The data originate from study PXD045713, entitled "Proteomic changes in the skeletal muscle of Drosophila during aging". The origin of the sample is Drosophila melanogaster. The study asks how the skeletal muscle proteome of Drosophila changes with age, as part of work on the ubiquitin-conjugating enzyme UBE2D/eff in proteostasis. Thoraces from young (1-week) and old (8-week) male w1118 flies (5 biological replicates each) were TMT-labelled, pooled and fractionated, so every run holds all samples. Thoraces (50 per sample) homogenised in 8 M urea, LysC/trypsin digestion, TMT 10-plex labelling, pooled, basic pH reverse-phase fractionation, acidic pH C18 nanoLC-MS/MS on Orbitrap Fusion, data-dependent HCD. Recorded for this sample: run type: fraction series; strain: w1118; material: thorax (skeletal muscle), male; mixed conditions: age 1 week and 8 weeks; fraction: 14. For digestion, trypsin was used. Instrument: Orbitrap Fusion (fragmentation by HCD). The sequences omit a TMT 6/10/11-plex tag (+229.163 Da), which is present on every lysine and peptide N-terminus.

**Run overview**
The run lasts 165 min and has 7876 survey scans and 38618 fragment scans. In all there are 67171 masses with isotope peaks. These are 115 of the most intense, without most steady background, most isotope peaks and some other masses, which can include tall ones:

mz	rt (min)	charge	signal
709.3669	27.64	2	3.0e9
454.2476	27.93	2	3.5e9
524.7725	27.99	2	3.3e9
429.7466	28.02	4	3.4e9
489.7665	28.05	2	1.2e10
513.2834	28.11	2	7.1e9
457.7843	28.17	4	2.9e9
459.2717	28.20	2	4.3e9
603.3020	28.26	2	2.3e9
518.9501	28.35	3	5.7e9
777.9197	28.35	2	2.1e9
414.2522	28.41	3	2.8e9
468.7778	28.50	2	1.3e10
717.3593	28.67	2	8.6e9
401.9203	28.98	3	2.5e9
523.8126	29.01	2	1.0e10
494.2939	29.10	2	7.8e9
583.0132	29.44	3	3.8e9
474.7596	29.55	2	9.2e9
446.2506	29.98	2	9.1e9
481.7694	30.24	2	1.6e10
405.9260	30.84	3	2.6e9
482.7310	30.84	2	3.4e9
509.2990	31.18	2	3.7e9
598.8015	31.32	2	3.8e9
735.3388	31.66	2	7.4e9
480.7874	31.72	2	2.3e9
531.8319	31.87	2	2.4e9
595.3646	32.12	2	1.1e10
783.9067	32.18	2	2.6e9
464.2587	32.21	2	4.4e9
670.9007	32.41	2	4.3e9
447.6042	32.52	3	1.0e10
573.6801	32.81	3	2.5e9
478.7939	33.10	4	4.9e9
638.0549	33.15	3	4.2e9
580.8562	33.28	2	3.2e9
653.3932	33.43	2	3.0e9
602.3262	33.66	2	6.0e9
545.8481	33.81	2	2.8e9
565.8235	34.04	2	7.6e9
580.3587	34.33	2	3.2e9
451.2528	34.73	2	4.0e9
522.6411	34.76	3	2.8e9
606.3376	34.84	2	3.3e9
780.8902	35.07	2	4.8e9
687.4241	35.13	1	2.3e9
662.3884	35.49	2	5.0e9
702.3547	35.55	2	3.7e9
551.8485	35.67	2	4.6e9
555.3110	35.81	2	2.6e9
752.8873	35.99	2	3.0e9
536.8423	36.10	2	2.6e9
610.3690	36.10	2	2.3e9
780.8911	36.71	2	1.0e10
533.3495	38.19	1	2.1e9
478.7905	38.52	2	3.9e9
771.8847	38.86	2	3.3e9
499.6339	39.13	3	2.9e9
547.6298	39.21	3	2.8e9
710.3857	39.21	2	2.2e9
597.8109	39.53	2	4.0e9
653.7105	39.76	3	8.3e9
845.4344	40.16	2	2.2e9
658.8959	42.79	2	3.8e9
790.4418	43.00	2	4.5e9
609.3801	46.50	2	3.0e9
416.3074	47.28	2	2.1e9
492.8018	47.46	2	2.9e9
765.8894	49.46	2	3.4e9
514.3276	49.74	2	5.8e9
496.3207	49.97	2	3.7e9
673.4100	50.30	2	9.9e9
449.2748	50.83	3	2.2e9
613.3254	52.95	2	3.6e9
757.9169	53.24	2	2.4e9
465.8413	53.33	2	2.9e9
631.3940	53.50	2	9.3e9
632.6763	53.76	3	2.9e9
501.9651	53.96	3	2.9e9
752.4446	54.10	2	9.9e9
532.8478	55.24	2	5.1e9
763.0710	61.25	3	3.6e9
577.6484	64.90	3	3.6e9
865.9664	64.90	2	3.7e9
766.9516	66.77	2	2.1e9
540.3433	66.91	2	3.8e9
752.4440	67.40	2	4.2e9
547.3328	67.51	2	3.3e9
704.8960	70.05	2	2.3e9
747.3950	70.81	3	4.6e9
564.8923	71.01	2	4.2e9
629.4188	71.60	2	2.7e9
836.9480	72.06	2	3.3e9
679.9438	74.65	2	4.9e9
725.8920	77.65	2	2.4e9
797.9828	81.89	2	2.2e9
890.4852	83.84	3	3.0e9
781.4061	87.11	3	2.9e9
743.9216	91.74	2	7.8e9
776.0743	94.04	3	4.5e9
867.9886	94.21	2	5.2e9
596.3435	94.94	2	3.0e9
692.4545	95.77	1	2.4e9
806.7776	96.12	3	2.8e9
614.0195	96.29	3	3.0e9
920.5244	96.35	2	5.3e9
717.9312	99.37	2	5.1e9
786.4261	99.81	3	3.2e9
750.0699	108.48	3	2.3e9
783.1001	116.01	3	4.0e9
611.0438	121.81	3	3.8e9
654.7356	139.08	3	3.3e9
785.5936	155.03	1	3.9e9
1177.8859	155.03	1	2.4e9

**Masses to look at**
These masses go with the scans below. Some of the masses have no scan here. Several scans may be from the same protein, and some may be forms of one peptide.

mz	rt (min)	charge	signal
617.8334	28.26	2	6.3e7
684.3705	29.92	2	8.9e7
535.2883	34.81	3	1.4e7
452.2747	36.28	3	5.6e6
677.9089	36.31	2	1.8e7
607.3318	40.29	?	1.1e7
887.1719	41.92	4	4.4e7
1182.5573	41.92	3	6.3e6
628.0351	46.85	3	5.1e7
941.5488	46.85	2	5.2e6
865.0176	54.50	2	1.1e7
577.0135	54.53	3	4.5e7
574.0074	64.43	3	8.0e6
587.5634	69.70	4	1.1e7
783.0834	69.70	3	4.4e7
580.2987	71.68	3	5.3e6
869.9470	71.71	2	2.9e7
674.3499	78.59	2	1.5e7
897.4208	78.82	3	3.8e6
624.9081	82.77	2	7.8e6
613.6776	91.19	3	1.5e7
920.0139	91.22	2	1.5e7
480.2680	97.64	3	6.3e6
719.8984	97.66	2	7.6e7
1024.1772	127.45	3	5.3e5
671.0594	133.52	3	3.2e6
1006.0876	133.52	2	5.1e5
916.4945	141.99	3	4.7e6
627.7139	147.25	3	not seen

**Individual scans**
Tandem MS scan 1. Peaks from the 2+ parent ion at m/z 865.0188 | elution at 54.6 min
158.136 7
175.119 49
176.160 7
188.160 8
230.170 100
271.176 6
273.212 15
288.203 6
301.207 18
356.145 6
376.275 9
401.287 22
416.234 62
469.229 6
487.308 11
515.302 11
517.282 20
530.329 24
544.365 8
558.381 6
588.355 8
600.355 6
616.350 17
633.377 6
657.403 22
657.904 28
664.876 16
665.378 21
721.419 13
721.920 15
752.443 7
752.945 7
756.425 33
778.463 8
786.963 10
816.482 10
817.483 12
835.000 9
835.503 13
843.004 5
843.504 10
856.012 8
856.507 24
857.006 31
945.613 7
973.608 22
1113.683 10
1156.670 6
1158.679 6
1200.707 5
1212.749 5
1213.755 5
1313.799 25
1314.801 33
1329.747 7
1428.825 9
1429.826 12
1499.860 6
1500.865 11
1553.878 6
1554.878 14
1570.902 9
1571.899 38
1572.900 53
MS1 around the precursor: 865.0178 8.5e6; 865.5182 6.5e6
Assignment: ADTVKPEELLR, very high, 99%
Fragment annotation: tag ion at 230.170, b2 at 416.234, y1 at 175.119, y9 isotope at 1314.801, y6 at 756.425, prec-NH3++ isotope at 857.006, y9++ isotope at 657.904, y9 at 1313.799, y4 at 530.329, prec-NH3++ at 856.507, b5 at 973.608, y9++ at 657.403, y3 at 401.287, b8++ isotope at 665.378, b3 at 517.282, b1 at 301.207, b4 at 616.350, b8++ at 664.876, b9++ isotope at 721.920, a1 at 273.212, b9++ at 721.419, y10 isotope at 1429.826, b5++ at 487.308, y7 at 1113.683, y10 at 1428.825, a4 at 588.355, prec-H2O++ at 856.012, a5 at 945.613, y2 at 288.203, TVK internal at 558.381, PEE internal at 356.145, b7++ at 600.355, y2-NH3 at 271.176, PEEL internal at 469.229, y8 isotope at 1213.755, y8 at 1212.749

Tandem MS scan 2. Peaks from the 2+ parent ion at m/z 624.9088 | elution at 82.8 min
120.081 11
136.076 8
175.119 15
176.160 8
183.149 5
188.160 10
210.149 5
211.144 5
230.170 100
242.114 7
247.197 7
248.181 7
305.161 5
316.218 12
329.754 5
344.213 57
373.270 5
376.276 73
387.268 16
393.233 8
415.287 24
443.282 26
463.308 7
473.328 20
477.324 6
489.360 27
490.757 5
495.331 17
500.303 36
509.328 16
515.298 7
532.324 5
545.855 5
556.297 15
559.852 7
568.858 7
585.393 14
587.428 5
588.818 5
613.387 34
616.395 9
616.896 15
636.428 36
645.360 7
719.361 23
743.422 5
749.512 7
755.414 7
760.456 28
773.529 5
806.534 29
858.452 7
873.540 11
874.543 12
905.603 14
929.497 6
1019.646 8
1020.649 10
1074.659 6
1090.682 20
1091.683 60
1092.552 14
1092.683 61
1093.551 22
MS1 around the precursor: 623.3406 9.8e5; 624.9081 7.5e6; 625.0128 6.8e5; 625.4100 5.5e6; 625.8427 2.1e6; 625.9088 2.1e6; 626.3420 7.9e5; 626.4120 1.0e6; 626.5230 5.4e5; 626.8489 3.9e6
Assignment: NVGIFIK, very high, 99%
Fragment annotation: tag ion at 230.170, y1 at 376.276, b1 at 344.213, b3 at 500.303, y3 at 636.428, b4 at 613.387, y5 at 806.534, b5 at 760.456, y2 at 489.360, b2 at 443.282, a2 at 415.287, a4 at 585.393, y6 at 905.603, a1 at 316.218, b6 isotope at 874.543, b6 at 873.540, Imm-F at 120.081, prec-NH3++ at 616.395, y4 at 749.512
Probable second peptide in the scan: YYYPLFR, 2+, precursor 625.84. Ions: y1 at 175.119, y4 at 532.324, b2 at 556.297, b3 at 719.361, y6 at 858.452, b5 at 929.497

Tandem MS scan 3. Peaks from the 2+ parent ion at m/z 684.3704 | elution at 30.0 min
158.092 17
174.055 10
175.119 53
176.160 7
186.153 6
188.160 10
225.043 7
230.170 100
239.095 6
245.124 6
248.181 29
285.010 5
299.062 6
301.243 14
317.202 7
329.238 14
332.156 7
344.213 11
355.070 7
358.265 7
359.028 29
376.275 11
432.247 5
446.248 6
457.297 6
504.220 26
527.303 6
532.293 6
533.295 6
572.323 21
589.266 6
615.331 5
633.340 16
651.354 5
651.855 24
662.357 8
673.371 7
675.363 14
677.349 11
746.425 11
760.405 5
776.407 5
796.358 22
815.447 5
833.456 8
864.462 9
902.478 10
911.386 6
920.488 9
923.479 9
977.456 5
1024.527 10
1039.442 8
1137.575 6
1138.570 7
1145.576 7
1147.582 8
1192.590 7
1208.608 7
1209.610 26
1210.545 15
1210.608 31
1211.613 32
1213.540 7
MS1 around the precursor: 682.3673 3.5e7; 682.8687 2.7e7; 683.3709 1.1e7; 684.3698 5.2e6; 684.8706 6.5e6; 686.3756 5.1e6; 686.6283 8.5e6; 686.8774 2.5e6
Assignment: NTSTLSSVSSR, very high, 99%
Fragment annotation: tag ion at 230.170, y1 at 175.119, y1-NH3 at 158.092, b4 at 633.340, prec-H2O++ at 675.363, b5 at 746.425, b1 at 344.213, b7-H2O at 902.478, y10 at 1024.527, y9 at 923.479, b7 at 920.488, b6 at 833.456, y3-NH3 at 332.156, b3 at 532.293, y2-NH3 at 245.124, b6-H2O at 815.447, b4-H2O at 615.331

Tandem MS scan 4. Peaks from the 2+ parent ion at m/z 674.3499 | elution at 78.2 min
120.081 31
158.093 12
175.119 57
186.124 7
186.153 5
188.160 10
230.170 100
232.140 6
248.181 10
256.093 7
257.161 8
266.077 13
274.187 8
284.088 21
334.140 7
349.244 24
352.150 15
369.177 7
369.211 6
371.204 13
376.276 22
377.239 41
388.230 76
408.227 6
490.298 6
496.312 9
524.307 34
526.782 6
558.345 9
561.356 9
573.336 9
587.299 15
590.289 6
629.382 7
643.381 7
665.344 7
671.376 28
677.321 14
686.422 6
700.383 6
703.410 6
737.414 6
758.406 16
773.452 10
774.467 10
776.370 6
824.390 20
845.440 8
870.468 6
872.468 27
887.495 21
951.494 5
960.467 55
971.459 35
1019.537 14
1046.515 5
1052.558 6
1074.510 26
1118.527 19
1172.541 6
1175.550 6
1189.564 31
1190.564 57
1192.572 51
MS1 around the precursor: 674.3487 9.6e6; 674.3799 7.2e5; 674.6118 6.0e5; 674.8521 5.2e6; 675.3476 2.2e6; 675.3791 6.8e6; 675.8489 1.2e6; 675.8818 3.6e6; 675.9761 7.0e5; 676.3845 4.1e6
Assignment: FFFSSDNVR, very high, 99%
Fragment annotation: tag ion at 230.170, y3 at 388.230, y1 at 175.119, b6 at 960.467, b1 at 377.239, y8 at 971.459, b2 at 524.307, Imm-F at 120.081, b3 at 671.376, b7 at 1074.510, a1 at 349.244, y7 at 824.390, b4 at 758.406, y6 at 677.321, y3-NH3 at 371.204, y1-NH3 at 158.093, a2 at 496.312, y2 at 274.187, b5 at 845.440, y2-NH3 at 257.161, a3 at 643.381, prec-H2O++ at 665.344, y5 at 590.289, a7 at 1046.515

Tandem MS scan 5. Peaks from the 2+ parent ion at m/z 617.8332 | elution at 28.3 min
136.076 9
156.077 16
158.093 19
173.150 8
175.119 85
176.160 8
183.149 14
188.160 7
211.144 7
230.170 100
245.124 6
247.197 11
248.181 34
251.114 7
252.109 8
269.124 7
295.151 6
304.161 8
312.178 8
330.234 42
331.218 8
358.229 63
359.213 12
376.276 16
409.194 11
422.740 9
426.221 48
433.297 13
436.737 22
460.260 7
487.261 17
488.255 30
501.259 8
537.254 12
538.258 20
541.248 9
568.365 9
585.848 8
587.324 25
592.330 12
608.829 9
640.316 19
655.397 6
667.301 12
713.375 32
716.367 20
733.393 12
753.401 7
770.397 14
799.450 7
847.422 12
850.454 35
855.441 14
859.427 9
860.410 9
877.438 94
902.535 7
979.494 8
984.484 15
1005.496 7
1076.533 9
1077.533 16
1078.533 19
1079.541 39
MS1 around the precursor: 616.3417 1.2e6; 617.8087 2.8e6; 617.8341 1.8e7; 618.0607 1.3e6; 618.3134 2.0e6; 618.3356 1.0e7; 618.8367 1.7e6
Assignment: QPLSSGSSSR, very high, 99%
Fragment annotation: tag ion at 230.170, y9 at 877.438, y1 at 175.119, b1 at 358.229, a1 at 330.234, y1-NH3 at 158.093, y7 at 667.301, y9-NH3 at 860.410, prec-H2O++ at 608.829, y9-H2O at 859.427, b3 at 568.365, b6 at 799.450, y2-NH3 at 245.124, b4 at 655.397

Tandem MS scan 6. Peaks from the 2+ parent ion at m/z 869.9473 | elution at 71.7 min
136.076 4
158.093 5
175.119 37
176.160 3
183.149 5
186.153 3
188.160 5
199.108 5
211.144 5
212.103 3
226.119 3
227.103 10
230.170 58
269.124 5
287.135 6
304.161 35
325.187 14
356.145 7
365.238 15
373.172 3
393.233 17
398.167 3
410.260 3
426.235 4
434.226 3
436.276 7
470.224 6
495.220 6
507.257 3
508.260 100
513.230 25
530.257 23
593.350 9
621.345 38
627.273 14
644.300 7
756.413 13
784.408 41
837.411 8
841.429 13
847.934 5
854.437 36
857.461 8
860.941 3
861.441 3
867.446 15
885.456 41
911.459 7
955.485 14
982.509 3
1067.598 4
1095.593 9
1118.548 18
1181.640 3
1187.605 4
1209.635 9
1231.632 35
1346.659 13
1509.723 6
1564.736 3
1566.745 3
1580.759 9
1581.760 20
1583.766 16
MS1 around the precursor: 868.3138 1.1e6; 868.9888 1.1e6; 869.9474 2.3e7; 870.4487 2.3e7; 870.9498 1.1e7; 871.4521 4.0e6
Assignment: YDLYTPLNPEER, very high, 99%
Fragment annotation: b2 at 508.260, tag ion at 230.170, b5 at 885.456, b4 at 784.408, b3 at 621.345, y1 at 175.119, y7 at 854.437, y2 at 304.161, y10 at 1231.632, y4-NH3 at 513.230, y4 at 530.257, y9 at 1118.548, b1 at 393.233, a1 at 365.238, b5-H2O at 867.446, PLN internal at 325.187, y5-NH3 at 627.273, y8 at 955.485, y11 at 1346.659, a4 at 756.413, PE internal at 227.103, a3 at 593.350, b8 at 1209.635, b7 at 1095.593, a5 at 857.461, y7-NH3 at 837.411, PEE internal at 356.145, y5 at 644.300, y2-NH3 at 287.135, TP internal at 199.108, y1-NH3 at 158.093, PL internal at 211.144, PL-CO internal at 183.149, Imm-Y at 136.076, TPLN internal at 426.235, a7 at 1067.598, prec-H2O++ isotope at 861.441, NP internal at 212.103, b6 at 982.509, a8 at 1181.640, prec-H2O++ at 860.941

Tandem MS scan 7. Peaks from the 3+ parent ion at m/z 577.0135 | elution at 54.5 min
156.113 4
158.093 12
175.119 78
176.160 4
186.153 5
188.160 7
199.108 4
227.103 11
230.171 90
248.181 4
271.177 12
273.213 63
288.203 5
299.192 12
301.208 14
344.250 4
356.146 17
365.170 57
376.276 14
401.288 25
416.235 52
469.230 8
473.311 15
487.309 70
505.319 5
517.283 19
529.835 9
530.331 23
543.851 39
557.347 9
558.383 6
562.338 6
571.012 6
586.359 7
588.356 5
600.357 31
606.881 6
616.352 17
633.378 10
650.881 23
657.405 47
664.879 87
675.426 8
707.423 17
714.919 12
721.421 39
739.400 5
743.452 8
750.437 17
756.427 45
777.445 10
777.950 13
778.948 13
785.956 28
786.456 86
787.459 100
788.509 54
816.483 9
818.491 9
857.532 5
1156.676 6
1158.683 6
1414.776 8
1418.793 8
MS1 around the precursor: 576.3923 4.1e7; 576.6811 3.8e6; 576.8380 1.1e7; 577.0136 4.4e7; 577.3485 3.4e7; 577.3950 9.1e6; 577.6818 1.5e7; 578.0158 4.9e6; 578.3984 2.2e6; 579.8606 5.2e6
The same neutral mass as scan 1, at another charge and at about the same time. Shared peaks include that scan's b8++, b9++, y1, y2, y3, y4, y6 and y9++.
Assignment: ADTVKPEELLR, very high, 99%
Fragment annotation: tag ion at 230.171, b8++ at 664.879, y1 at 175.119, b5++ at 487.309, a1 at 273.213, b2 at 416.235, y9++ at 657.405, y6 at 756.427, b9++ at 721.421, b7++ at 600.357, y3 at 401.288, y4 at 530.331, b3 at 517.283, PEE internal at 356.146, b4 at 616.352, b1 at 301.208, y1-NH3 at 158.093, y10++ at 714.919, y2-NH3 at 271.177, PE internal at 227.103, y7++ at 557.347, PEEL internal at 469.230, prec-H2O+++ at 571.012, TVK internal at 558.383, y8++ at 606.881, y2 at 288.203, a4 at 588.356, y6-NH3 at 739.400, PE-CO internal at 199.108

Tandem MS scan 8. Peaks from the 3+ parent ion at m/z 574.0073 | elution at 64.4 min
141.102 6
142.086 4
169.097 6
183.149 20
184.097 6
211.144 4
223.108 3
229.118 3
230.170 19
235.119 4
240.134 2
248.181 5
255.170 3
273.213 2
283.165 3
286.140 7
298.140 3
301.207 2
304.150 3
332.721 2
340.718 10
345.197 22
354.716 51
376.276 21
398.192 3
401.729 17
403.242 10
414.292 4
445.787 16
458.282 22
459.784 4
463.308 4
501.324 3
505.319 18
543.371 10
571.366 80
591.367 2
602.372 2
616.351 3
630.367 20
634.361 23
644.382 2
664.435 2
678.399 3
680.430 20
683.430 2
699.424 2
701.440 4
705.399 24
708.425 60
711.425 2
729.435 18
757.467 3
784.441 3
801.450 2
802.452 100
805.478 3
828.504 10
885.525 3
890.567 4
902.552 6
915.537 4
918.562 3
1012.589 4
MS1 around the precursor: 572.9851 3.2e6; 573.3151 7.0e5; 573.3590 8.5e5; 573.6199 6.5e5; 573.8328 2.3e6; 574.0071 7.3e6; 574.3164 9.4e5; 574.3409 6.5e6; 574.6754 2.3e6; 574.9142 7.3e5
Assignment: DLLHPLPAEEK, very high, 99%
Fragment annotation: y5 at 802.452, b3 at 571.366, b4 at 708.425, b4++ at 354.716, y4 at 705.399, y3 at 634.361, b1 at 345.197, b2 at 458.282, y1 at 376.276, PL-CO internal at 183.149, a4 at 680.430, tag ion at 230.170, y2 at 505.319, y5++ at 401.729, b5++ at 403.242, a3 at 543.371, PA internal at 169.097, PA-CO internal at 141.102, y7 at 1012.589, b6++ at 459.784, HP internal at 235.119, y6 at 915.537, PL internal at 211.144, a6 at 890.567, b6 at 918.562, y3-H2O at 616.351, PAE internal at 298.140, b5 at 805.478, y5-H2O at 784.441

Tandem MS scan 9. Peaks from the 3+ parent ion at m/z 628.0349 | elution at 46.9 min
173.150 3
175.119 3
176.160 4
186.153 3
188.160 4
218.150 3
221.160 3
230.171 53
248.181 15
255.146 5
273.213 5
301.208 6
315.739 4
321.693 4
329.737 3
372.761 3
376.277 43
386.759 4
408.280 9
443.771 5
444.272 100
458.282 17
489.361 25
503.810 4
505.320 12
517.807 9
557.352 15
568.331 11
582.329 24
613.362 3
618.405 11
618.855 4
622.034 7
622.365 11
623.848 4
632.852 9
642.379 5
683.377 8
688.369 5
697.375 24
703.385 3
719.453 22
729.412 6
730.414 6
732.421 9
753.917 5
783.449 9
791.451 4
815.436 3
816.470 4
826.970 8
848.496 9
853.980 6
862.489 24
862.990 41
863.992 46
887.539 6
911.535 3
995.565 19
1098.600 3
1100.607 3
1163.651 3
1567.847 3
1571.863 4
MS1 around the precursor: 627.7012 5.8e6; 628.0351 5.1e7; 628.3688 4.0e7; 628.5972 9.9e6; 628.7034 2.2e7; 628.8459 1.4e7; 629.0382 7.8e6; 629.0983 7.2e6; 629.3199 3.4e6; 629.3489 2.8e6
Assignment: AKNDFETEIK, very high, 99%
Fragment annotation: b4++ at 444.272, tag ion at 230.171, y1 at 376.277, y2 at 489.361, b8++ at 697.375, b6++ at 582.329, y4 at 719.453, y6 at 995.565, y3 at 618.405, prec-NH3+++ at 622.365, b5++ at 517.807, b7++ at 632.852, y5 at 848.496, prec-H2O+++ at 622.034, b4 at 887.539, b1 at 301.208, b9++ at 753.917, b8-H2O++ at 688.369, a1 at 273.213, b3++ at 386.759, y9++ at 791.451, b7-H2O++ at 623.848, b2++ at 329.737, b6 at 1163.651

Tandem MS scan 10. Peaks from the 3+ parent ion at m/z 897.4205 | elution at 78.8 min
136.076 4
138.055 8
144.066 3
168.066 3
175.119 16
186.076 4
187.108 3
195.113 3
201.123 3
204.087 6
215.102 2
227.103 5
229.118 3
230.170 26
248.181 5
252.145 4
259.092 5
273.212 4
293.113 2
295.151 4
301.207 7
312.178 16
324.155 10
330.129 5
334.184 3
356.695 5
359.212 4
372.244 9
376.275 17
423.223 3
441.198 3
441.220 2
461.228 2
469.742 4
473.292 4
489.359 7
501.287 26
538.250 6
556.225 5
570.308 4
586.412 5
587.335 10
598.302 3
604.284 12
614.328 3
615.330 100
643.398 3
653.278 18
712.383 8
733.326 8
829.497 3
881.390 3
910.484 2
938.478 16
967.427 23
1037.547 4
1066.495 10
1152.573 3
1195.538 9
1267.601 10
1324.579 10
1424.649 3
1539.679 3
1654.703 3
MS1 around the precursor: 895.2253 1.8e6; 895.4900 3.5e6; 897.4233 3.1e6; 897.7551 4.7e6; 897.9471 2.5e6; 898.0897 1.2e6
Assignment: AAENPPEVDDVEEVAYEYEHR, very high, 99%
Fragment annotation: b4 at 615.330, b3 at 501.287, tag ion at 230.170, y7 at 967.427, PPEVDD internal at 653.278, y1 at 175.119, b7 at 938.478, y2 at 312.178, y4 at 604.284, y8 at 1066.495, PPE internal at 324.155, b10 at 1267.601, y10 at 1324.579, a4 at 587.335, b2 at 372.244, y9 at 1195.538, b5 at 712.383, y5 at 733.326, b1 at 301.207, PPEVD internal at 538.250, PE internal at 227.103, PEVDD internal at 556.225, VDD internal at 330.129, EE internal at 259.092, y2-NH3 at 295.151, Imm-Y at 136.076, a3 at 473.292, b8 at 1037.547, a1 at 273.212, EV internal at 229.118, b9 at 1152.573, b4-NH3 at 598.302, VD-CO internal at 187.108, EV-CO internal at 201.123, PPEV internal at 423.223, PEVD internal at 441.198, PP internal at 195.113, y3 at 441.220, YE internal at 293.113, VD internal at 215.102, a7 at 910.484

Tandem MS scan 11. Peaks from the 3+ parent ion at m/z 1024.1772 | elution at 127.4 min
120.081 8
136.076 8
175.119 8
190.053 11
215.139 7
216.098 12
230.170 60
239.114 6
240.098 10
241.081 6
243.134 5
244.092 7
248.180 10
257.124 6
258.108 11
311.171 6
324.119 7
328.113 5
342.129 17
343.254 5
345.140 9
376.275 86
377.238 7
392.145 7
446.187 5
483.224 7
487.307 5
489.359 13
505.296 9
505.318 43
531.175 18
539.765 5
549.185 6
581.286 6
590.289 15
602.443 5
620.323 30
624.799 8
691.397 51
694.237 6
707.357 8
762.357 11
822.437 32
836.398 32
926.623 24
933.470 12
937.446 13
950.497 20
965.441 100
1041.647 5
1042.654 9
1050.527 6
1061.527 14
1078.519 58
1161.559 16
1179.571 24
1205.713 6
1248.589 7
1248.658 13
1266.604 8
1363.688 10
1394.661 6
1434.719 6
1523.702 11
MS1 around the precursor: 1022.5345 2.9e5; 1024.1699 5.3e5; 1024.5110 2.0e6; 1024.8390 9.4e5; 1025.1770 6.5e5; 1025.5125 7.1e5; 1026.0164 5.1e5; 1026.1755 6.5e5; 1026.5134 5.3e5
Assignment: FQDSEEITSQELADGIQQMWEK, very high, 99%
Fragment annotation: b6 at 965.441, y1 at 376.275, tag ion at 230.170, b7 at 1078.519, y3 at 691.397, y2 at 505.318, b5 at 836.398, y4 at 822.437, b3 at 620.323, b8 at 1179.571, y5 at 950.497, b8-H2O at 1161.559, y6-NH3 at 1061.527, y8 at 1248.658, a6 at 937.446, y5-NH3 at 933.470, SQ internal at 216.098, QE internal at 258.108, b11 at 1523.702, QE-H2O internal at 240.098, y9 at 1363.688, b2 at 505.296, SQE internal at 345.140, b4 at 707.357, b9 at 1266.604, Imm-F at 120.081, b9-H2O at 1248.589, QD internal at 244.092, b1 at 377.238, IT internal at 215.139, y10 at 1434.719, b10 at 1394.661, QQ internal at 257.124, a7 at 1050.527, QMW internal at 446.187, y2-H2O at 487.307, EI internal at 243.134

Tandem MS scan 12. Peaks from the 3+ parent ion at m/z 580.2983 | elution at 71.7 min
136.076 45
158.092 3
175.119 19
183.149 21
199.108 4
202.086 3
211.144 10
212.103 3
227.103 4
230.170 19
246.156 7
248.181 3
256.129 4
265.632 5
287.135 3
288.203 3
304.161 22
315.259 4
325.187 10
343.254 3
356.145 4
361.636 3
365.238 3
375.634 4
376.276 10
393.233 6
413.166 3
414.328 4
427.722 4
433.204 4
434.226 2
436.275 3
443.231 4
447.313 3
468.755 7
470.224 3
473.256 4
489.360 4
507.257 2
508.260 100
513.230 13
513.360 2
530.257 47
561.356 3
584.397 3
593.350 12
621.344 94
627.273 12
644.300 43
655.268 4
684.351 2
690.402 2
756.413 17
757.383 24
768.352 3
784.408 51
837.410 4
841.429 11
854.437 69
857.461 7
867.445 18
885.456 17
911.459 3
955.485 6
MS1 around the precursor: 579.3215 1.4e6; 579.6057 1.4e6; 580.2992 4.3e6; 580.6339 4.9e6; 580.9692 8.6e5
Same neutral mass as scan 6, in a different charge state and at about the same time. The peaks in common include that scan's b4, b5, y1, y2, y4, y5, y7 and y8.
Assignment: YDLYTPLNPEER, very high, 99%
Fragment annotation: b2 at 508.260, b3 at 621.344, y7 at 854.437, b4 at 784.408, y4 at 530.257, Imm-Y at 136.076, y5 at 644.300, y6 at 757.383, y2 at 304.161, PL-CO internal at 183.149, y1 at 175.119, tag ion at 230.170, b5-H2O at 867.445, a4 at 756.413, b5 at 885.456, y4-NH3 at 513.230, y5-NH3 at 627.273, a3 at 593.350, PLN internal at 325.187, PL internal at 211.144, a5 at 857.461, b1 at 393.233, y8 at 955.485, y4++ at 265.632, PE internal at 227.103, y7++ at 427.722, y3 at 433.204, TP internal at 199.108, PEE internal at 356.145, y7-NH3 at 837.410, a1 at 365.238, y1-NH3 at 158.092, y2-NH3 at 287.135, NP internal at 212.103

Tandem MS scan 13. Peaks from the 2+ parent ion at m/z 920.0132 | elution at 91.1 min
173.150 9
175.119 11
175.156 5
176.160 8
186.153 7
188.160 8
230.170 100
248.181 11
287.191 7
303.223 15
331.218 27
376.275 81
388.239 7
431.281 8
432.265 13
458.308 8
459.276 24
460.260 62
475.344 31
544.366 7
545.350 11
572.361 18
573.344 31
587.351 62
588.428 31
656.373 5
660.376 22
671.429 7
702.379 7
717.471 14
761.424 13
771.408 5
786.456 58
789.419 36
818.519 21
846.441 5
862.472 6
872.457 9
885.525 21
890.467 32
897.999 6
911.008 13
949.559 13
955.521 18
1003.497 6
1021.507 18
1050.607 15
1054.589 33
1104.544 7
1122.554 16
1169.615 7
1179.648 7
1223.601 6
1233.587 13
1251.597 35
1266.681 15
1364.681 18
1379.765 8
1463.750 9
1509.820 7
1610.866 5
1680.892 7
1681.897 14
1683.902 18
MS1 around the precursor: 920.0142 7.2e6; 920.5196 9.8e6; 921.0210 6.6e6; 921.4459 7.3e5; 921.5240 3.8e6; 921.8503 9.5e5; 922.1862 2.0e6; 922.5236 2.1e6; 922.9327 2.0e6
Assignment: TELSETMTELVK, very high, 99%
Fragment annotation: tag ion at 230.170, y1 at 376.275, b2 at 460.260, b5 at 789.419, b9 at 1251.597, b6 at 890.467, y2 at 475.344, b3 at 573.344, y3 at 588.428, b1 at 331.218, b4 at 660.376, y5 at 818.519, b10 at 1364.681, b7 at 1021.507, b8 at 1122.554, y7 at 1050.607, y9 at 1266.681, a1 at 303.223, y4 at 717.471, a2 at 432.265, b9-H2O at 1233.587, a5 at 761.424, y6 at 949.559, prec-H2O++ at 911.008, a3 at 545.350, b6-H2O at 872.457, b11 at 1463.750, y10 at 1379.765, b8-H2O at 1104.544, y8 at 1179.648, b7-H2O at 1003.497, a6 at 862.472, a9 at 1223.601, b5-H2O at 771.408

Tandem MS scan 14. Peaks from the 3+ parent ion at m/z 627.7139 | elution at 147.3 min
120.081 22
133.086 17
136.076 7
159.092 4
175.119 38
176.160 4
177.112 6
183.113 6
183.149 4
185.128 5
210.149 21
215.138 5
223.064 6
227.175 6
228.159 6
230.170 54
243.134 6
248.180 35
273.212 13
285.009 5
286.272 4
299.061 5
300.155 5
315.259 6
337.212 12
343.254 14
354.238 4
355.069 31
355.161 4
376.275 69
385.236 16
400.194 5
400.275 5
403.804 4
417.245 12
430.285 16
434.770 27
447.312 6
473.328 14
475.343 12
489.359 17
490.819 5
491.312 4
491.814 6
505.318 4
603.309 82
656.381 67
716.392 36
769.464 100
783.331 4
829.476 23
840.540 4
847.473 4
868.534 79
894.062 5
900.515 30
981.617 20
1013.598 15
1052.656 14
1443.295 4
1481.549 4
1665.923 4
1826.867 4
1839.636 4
Assignment: LSPELVLAILGELER, very high, 99%
Fragment annotation: b5 at 769.464, y5 at 603.309, b6 at 868.534, b4 at 656.381, tag ion at 230.170, y1 at 175.119, y6 at 716.392, y8 at 900.515, y7 at 829.476, b7 at 981.617, b2 at 430.285, y9 at 1013.598, b1 at 343.254, b8 at 1052.656, y3 at 417.245, a1 at 315.259, EL internal at 243.134, IL internal at 227.175, EL-CO internal at 215.138, LA internal at 185.128, LGE internal at 300.155, a6 at 840.540

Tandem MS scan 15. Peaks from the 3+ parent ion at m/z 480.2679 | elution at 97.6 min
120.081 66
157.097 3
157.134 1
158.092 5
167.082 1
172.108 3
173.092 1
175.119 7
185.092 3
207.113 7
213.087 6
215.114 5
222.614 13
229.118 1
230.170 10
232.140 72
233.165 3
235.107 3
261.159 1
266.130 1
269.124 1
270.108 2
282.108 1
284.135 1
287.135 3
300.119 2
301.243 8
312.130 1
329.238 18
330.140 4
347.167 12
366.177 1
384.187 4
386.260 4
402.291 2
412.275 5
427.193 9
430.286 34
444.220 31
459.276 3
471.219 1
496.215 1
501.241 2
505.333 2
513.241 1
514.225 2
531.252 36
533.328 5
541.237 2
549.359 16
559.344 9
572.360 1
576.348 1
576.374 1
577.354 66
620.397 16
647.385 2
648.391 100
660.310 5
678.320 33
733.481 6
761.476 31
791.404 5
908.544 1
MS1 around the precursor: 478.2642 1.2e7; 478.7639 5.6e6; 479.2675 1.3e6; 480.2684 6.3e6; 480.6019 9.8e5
Assignment: VTFALFSPDGR, very high, 99%
Fragment annotation: b4 at 648.391, y2 at 232.140, Imm-F at 120.081, b3 at 577.354, y5 at 531.252, b2 at 430.286, y6 at 678.320, b5 at 761.476, y4 at 444.220, b1 at 329.238, a4 at 620.397, a3 at 549.359, y4++ at 222.614, y3 at 347.167, tag ion at 230.170, y4-NH3 at 427.193, b3-H2O at 559.344, a1 at 301.243, y1 at 175.119, FS-CO internal at 207.113, a5 at 733.481, PD internal at 213.087, y1-NH3 at 158.092, y6-H2O at 660.310, y7 at 791.404, b2-H2O at 412.275, y2-NH3 at 215.114, y3-NH3 at 330.140, SP internal at 185.092, FS internal at 235.107, SP-CO internal at 157.097, LF-CO internal at 233.165, a2 at 402.291, y5-NH3 at 514.225, PDG internal at 270.108, SPD internal at 300.119, y5-H2O at 513.241, y5++ at 266.130, b6 at 908.544, SPD-H2O internal at 282.108, SP-H2O internal at 167.082, LF internal at 261.159

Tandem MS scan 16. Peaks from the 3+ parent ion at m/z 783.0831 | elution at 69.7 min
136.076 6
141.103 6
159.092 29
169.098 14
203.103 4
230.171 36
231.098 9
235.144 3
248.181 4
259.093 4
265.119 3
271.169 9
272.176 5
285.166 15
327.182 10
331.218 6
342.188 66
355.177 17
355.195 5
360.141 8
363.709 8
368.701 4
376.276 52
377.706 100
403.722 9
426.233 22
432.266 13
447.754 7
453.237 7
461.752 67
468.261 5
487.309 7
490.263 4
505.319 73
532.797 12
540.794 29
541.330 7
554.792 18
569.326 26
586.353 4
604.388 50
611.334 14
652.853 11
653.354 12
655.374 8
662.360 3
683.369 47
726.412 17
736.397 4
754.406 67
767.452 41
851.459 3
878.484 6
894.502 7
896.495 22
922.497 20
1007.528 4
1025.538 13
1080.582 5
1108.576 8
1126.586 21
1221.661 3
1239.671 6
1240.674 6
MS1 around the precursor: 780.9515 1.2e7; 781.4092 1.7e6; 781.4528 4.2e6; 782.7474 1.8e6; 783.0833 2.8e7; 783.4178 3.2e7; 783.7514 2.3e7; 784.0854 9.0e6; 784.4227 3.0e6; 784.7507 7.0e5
Assignment: TTHNAPAWLTEEYVEK, very high, 99%
Fragment annotation: b5++ at 377.706, y2 at 505.319, b5 at 754.406, b7++ at 461.752, b4++ at 342.188, y1 at 376.276, y3 at 604.388, b4 at 683.369, y4 at 767.452, tag ion at 230.171, Imm-W at 159.092, b3 at 569.326, y5 at 896.495, b6++ at 426.233, y7 at 1126.586, b7 at 922.497, b8++ at 554.792, PAW internal at 355.177, a5 at 726.412, b3++ at 285.166, b9++ at 611.334, AP internal at 169.098, y6 at 1025.538, b2 at 432.266, b10-H2O++ isotope at 653.354, b10-H2O++ at 652.853, TE internal at 231.098, a4 at 655.374, b8 at 1108.576, TEE internal at 360.141, y2-H2O at 487.309, a7 at 894.502, a3 at 541.330, b7-NH3++ at 453.237, y5-H2O at 878.484, Imm-Y at 136.076, AP-CO internal at 141.103, b1 at 331.218, y8 isotope at 1240.674, y8 at 1239.671, PAWL internal at 468.261, a8 at 1080.582, TE-CO internal at 203.103, EE internal at 259.093, b5-H2O++ at 368.701, y6-H2O at 1007.528, b5-H2O at 736.397, b6 at 851.459, b9 at 1221.661

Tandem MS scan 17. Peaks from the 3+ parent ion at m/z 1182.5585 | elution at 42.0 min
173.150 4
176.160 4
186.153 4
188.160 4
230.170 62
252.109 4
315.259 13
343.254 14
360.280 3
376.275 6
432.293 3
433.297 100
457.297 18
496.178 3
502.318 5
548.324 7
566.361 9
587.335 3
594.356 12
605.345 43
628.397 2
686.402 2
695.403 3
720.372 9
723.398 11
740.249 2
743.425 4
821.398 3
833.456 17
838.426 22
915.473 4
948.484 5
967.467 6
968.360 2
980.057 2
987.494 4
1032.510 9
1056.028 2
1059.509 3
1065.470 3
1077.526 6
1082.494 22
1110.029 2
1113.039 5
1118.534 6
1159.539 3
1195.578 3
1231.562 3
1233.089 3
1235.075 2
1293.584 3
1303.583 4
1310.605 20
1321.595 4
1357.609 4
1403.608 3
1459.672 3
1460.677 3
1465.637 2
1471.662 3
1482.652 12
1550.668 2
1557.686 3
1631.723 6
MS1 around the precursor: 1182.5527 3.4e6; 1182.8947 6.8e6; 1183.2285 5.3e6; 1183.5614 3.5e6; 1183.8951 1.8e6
Assignment: INHEDEDLDGDGVKNDEDEDLDGDGK, very high, 99%
Fragment annotation: y2 at 433.297, tag ion at 230.170, y4 at 605.345, b7 at 1082.494, b5 at 838.426, b9 at 1310.605, b2 at 457.297, y6 at 833.456, b1 at 343.254, a1 at 315.259, b11 at 1482.652, b3 at 594.356, b4 at 723.398, y15++ at 1032.510, y5 at 720.372, a3 at 566.361, y3 at 548.324, y17++ at 1118.534, y8 at 1077.526, y1 at 376.275, b6 at 967.467, b16++ at 1113.039, y7 at 948.484, NH internal at 252.109, y10 at 1321.595, y10-H2O at 1303.583, a4 at 695.403, b8 at 1195.578, y4-H2O at 587.335, b7-NH3 at 1065.470, b5-NH3 at 821.398, y8-H2O at 1059.509, b9-NH3 at 1293.584, NHED internal at 496.178, b18++ at 1235.075, y12 at 1550.668, b11-NH3 at 1465.637, VKND internal at 686.402, y17-NH3++ at 1110.029, GVKN internal at 628.397

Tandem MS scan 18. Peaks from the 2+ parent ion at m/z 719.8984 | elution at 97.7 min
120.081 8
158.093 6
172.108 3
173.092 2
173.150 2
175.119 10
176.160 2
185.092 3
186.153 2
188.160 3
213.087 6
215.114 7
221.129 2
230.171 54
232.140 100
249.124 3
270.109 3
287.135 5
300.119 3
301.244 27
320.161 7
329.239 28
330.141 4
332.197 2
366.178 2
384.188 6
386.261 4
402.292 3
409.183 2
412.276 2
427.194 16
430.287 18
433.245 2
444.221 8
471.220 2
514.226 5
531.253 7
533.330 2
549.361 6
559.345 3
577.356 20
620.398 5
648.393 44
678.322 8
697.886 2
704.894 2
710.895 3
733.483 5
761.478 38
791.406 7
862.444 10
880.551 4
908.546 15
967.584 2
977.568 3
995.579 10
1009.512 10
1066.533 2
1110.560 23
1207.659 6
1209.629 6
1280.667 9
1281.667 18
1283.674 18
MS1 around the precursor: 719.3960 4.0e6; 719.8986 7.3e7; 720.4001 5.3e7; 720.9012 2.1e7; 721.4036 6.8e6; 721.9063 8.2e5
The same neutral mass as scan 15, in a different charge state and at about the same time. Shared peaks include that scan's b5, b6, y1, y2, y4, y5, y6 and y7.
Assignment: VTFALFSPDGR, very high, 99%
Fragment annotation: y2 at 232.140, tag ion at 230.171, b4 at 648.393, b5 at 761.478, b1 at 329.239, a1 at 301.244, y10 at 1110.560, b3 at 577.356, b2 at 430.287, y4-NH3 at 427.194, b6 at 908.546, y1 at 175.119, y8 at 862.444, y9 at 1009.512, b7 at 995.579, y6 at 678.322, Imm-F at 120.081, y4 at 444.221, y7 at 791.406, y2-NH3 at 215.114, TFA internal at 320.161, y5 at 531.253, y1-NH3 at 158.093, a3 at 549.361, b9 at 1207.659, PD internal at 213.087, y5-NH3 at 514.226, a5 at 733.483, a4 at 620.398, a6 at 880.551, y3-NH3 at 330.141, b3-H2O at 559.345, prec-H2O++ at 710.895, PDG internal at 270.109, SPD internal at 300.119, a2 at 402.292, b7-H2O at 977.568, TF internal at 249.124, SP internal at 185.092, TFAL internal at 433.245, a7 at 967.584, b2-H2O at 412.276, FAL internal at 332.197, TF-CO internal at 221.129

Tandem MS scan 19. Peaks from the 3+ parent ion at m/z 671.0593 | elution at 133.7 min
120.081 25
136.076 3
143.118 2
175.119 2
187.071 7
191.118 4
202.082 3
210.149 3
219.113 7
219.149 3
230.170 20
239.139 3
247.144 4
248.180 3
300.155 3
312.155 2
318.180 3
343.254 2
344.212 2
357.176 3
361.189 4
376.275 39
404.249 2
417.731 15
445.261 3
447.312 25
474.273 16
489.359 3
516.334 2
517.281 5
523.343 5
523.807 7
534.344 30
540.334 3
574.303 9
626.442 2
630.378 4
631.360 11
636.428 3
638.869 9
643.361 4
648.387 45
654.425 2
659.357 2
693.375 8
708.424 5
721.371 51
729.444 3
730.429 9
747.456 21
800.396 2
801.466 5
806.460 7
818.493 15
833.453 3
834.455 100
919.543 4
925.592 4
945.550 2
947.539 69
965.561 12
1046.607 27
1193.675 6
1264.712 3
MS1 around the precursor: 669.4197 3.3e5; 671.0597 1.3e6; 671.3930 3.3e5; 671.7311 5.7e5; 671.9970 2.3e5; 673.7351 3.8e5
Assignment: TGEGFLLVFAVNSAK, very high, 99%
Fragment annotation: b6 at 834.455, b7 at 947.539, b5 at 721.371, y4 at 648.387, y1 at 376.275, y3 at 534.344, b8 at 1046.607, y2 at 447.312, Imm-F at 120.081, y5 at 747.456, tag ion at 230.170, y6 at 818.493, y7 at 965.561, y4-NH3 at 631.360, b4 at 574.303, y5-NH3 at 730.429, a5 at 693.375, GE internal at 187.071, a6 at 806.460, FA internal at 219.113, b9 at 1193.675, y6-NH3 at 801.466, b3 at 517.281, VF internal at 247.144, FA-CO internal at 191.118, y4-H2O at 630.378, a7 at 919.543, GFL internal at 318.180, NS internal at 202.082, VF-CO internal at 219.149, b10 at 1264.712, y5-H2O at 729.444, y3-H2O at 516.334

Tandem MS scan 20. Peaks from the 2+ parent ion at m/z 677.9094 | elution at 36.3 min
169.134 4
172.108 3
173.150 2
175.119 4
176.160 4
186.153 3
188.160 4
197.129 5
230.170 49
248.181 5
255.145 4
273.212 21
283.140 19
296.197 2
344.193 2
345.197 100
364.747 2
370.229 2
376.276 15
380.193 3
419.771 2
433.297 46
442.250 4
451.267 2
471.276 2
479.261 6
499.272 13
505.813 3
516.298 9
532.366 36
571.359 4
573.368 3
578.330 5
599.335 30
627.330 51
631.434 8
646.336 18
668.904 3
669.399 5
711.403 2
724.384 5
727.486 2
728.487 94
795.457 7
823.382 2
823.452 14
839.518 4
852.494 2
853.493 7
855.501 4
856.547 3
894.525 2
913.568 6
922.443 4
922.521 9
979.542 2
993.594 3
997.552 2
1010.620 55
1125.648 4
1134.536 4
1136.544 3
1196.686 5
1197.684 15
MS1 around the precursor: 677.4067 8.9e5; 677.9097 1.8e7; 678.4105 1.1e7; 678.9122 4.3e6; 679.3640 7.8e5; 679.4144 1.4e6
Assignment: DPGQPVVGK, very high, 99%
Fragment annotation: b1 at 345.197, y5 at 728.487, y8 at 1010.620, b4 at 627.330, tag ion at 230.170, y2 at 433.297, y3 at 532.366, a4 at 599.335, PGQ internal at 283.140, y1 at 376.276, b6 at 823.452, b3 at 499.272, b7 at 922.521, y4 at 631.434, a6 at 795.457, PGQPV internal at 479.261, y7 at 913.568, prec-NH3++ at 669.399, PGQPVV internal at 578.330, b5 at 724.384, PV internal at 197.129, y6-NH3 at 839.518, b2 at 442.250, PV-CO internal at 169.134, PGQP internal at 380.193, y6 at 856.547, y8-NH3 at 993.594, y8++ at 505.813, prec-H2O++ at 668.904, y5++ at 364.747, b8 at 979.542, PVV internal at 296.197, a3 at 471.276, a7 at 894.525

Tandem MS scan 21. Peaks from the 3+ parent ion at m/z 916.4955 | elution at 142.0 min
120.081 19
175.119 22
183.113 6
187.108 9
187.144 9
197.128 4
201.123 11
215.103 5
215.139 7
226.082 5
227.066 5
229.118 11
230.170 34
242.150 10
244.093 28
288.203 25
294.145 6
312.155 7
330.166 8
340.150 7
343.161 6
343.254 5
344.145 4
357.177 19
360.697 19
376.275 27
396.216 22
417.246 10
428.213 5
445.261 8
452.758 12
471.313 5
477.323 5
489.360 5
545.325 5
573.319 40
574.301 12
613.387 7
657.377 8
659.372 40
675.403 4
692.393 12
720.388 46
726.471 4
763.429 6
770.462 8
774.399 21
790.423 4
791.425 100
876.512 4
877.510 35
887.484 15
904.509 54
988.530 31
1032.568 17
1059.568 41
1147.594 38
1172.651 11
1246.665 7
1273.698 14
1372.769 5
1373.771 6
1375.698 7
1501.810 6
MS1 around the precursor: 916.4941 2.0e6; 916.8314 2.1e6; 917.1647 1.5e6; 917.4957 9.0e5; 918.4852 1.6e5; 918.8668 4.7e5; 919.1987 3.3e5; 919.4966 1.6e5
Assignment: SQQFALQDVEVTLATIDLEEIR, very high, 99%
Fragment annotation: b5 at 791.425, b6 at 904.509, b4 at 720.388, y9 at 1059.568, b3 at 573.319, y5 at 659.372, b8 at 1147.594, tag ion at 230.170, y8 at 988.530, QD internal at 244.093, y2 at 288.203, y1 at 175.119, y6 at 774.399, LQD internal at 357.177, Imm-F at 120.081, b7 at 1032.568, y7 at 887.484, y11 at 1273.698, a4 at 692.393, VT internal at 201.123, VE internal at 229.118, y10 at 1172.651, y3 at 417.246, LQ internal at 242.150, TL-CO internal at 187.144, DV-CO internal at 187.108, EVT internal at 330.166, b2 at 445.261, b10 at 1375.698, EVT-H2O internal at 312.155, TL internal at 215.139, b9 at 1246.665, VT-H2O internal at 183.113, y13 at 1501.810, QDV internal at 343.161, y12 isotope at 1373.771, a5 at 763.429, DV internal at 215.103, ALQD internal at 428.213, a3 at 545.325, y12 at 1372.769, TL-H2O internal at 197.128, a6 at 876.512, DVE internal at 344.145

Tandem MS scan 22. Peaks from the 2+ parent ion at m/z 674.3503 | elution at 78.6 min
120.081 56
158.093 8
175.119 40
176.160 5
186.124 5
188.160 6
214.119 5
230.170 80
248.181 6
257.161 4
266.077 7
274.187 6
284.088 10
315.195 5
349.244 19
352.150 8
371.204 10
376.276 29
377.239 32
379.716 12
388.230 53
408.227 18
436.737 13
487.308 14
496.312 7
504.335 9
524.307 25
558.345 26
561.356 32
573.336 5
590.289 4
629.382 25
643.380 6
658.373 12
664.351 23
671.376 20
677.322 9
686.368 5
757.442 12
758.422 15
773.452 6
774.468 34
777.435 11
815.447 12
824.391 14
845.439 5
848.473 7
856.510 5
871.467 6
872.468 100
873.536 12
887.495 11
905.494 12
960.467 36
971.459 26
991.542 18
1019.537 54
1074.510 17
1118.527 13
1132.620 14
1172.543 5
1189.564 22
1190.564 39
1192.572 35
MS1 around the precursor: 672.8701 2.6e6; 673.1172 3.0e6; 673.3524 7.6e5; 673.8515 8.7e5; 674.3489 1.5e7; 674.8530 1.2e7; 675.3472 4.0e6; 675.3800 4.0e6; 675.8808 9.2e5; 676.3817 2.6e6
The same precursor as scan 4 and at about the same time. The peaks in common include that scan's b7, y1, y2, y3, y5, y6, y7 and y8.
Assignment: FFFSSDNVR, very high, 99%
Fragment annotation: tag ion at 230.170, Imm-F at 120.081, y3 at 388.230, y1 at 175.119, b6 at 960.467, b1 at 377.239, y8 at 971.459, b2 at 524.307, b3 at 671.376, a1 at 349.244, b7 at 1074.510, y7 at 824.391, y3-NH3 at 371.204, y6 at 677.322, y1-NH3 at 158.093, a2 at 496.312, y2 at 274.187, a3 at 643.380, b5 at 845.439, y2-NH3 at 257.161, y5 at 590.289

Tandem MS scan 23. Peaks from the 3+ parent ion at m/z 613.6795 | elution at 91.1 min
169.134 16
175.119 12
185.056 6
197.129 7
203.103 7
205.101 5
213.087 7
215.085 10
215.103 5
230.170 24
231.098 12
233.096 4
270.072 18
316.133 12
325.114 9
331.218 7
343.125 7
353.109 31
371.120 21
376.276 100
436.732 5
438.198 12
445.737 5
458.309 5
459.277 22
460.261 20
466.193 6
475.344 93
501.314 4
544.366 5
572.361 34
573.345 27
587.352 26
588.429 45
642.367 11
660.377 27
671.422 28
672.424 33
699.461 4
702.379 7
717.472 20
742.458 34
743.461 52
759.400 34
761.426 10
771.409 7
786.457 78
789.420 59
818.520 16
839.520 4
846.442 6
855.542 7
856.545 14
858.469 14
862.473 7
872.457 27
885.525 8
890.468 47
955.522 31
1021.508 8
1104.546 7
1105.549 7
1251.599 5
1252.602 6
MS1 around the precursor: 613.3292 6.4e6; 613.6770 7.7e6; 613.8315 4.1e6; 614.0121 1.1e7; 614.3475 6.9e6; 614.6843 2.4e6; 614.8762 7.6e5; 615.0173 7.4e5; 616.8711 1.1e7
Same neutral mass as scan 13, in a different charge state and at about the same time. Shared peaks include scan 13's b6, b7, b9, y1, y2, y3, y4 and y5.
Assignment: TELSETMTELVK, very high, 99%
Fragment annotation: y1 at 376.276, y2 at 475.344, b5 at 789.420, b6 at 890.468, y3 at 588.429, b6-H2O at 872.457, b3 at 573.345, b4 at 660.377, tag ion at 230.170, y4 at 717.472, b2 at 460.261, y5 at 818.520, ET internal at 231.098, b4-H2O at 642.367, a5 at 761.426, TM-H2O internal at 215.085, b7 at 1021.508, b8-H2O isotope at 1105.549, b5-H2O at 771.409, b1 at 331.218, ET-CO internal at 203.103, b8-H2O at 1104.546, a6 at 862.473, ET-H2O internal at 213.087, b9 isotope at 1252.602, TM-CO internal at 205.101, b9 at 1251.599, TM internal at 233.096, y4-H2O at 699.461

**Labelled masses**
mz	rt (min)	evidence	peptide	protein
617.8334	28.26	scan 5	QPLSSGSSSR	Doa
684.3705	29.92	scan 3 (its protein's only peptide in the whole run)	NTSTLSSVSSR	Synd (rests on one peptide)
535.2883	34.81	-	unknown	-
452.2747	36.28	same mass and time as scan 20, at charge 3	DPGQPVVGK	Sply
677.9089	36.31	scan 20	DPGQPVVGK	Sply
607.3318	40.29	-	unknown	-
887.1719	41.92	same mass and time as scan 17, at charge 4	INHEDEDLDGDGVKNDEDEDLDGDGK	tmn
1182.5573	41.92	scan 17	INHEDEDLDGDGVKNDEDEDLDGDGK	tmn
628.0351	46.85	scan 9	AKNDFETEIK	Sply
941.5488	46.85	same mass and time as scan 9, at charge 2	AKNDFETEIK	Sply
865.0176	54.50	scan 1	ADTVKPEELLR	tmn
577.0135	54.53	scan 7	ADTVKPEELLR	tmn
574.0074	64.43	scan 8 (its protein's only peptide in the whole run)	DLLHPLPAEEK	RpS27 (rests on one peptide)
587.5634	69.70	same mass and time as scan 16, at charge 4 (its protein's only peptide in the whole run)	TTHNAPAWLTEEYVEK	MIP26177p1 (M9Z4Q3) (rests on one peptide)
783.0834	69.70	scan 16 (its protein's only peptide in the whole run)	TTHNAPAWLTEEYVEK	MIP26177p1 (M9Z4Q3) (rests on one peptide)
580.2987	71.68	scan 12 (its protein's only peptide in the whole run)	YDLYTPLNPEER	sxe2 (rests on one peptide)
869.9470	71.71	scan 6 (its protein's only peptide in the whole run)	YDLYTPLNPEER	sxe2 (rests on one peptide)
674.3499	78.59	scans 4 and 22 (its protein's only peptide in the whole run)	FFFSSDNVR	CG11007 (rests on one peptide)
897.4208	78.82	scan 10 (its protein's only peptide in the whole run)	AAENPPEVDDVEEVAYEYEHR	qkr58E-3 (rests on one peptide)
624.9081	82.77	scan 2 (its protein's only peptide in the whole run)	NVGIFIK	dre4 (rests on one peptide)
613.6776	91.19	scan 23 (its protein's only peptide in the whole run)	TELSETMTELVK	Mitochondrial import inner membrane translocase subunit TIM44 (H5V8E8) (rests on one peptide)
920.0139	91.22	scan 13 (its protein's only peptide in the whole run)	TELSETMTELVK	Mitochondrial import inner membrane translocase subunit TIM44 (H5V8E8) (rests on one peptide)
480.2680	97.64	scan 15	VTFALFSPDGR	shi
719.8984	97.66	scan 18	VTFALFSPDGR	shi
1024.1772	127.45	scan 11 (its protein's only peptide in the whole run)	FQDSEEITSQELADGIQQMWEK	PIG-K (rests on one peptide)
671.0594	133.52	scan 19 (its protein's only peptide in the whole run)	TGEGFLLVFAVNSAK	Ras85D (rests on one peptide)
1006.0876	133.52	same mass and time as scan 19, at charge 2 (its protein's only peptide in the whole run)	TGEGFLLVFAVNSAK	Ras85D (rests on one peptide)
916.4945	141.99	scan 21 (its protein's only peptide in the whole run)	SQQFALQDVEVTLATIDLEEIR	Nadsyn (rests on one peptide)
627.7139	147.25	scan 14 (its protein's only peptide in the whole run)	LSPELVLAILGELER	Vps25 (rests on one peptide)

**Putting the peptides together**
- Scans 1, 7 and 17: 2 peptides of RE20510p (tmn, Q8I0D4). These scans cover residues 227-252 and 734-744 of its 952 residues.
- Scans 9 and 20: 2 peptides of Sphingosine-1-phosphate lyase (Sply, Q9V7Y2). These scans cover residues 82-91 and 503-511 of its 545 residues.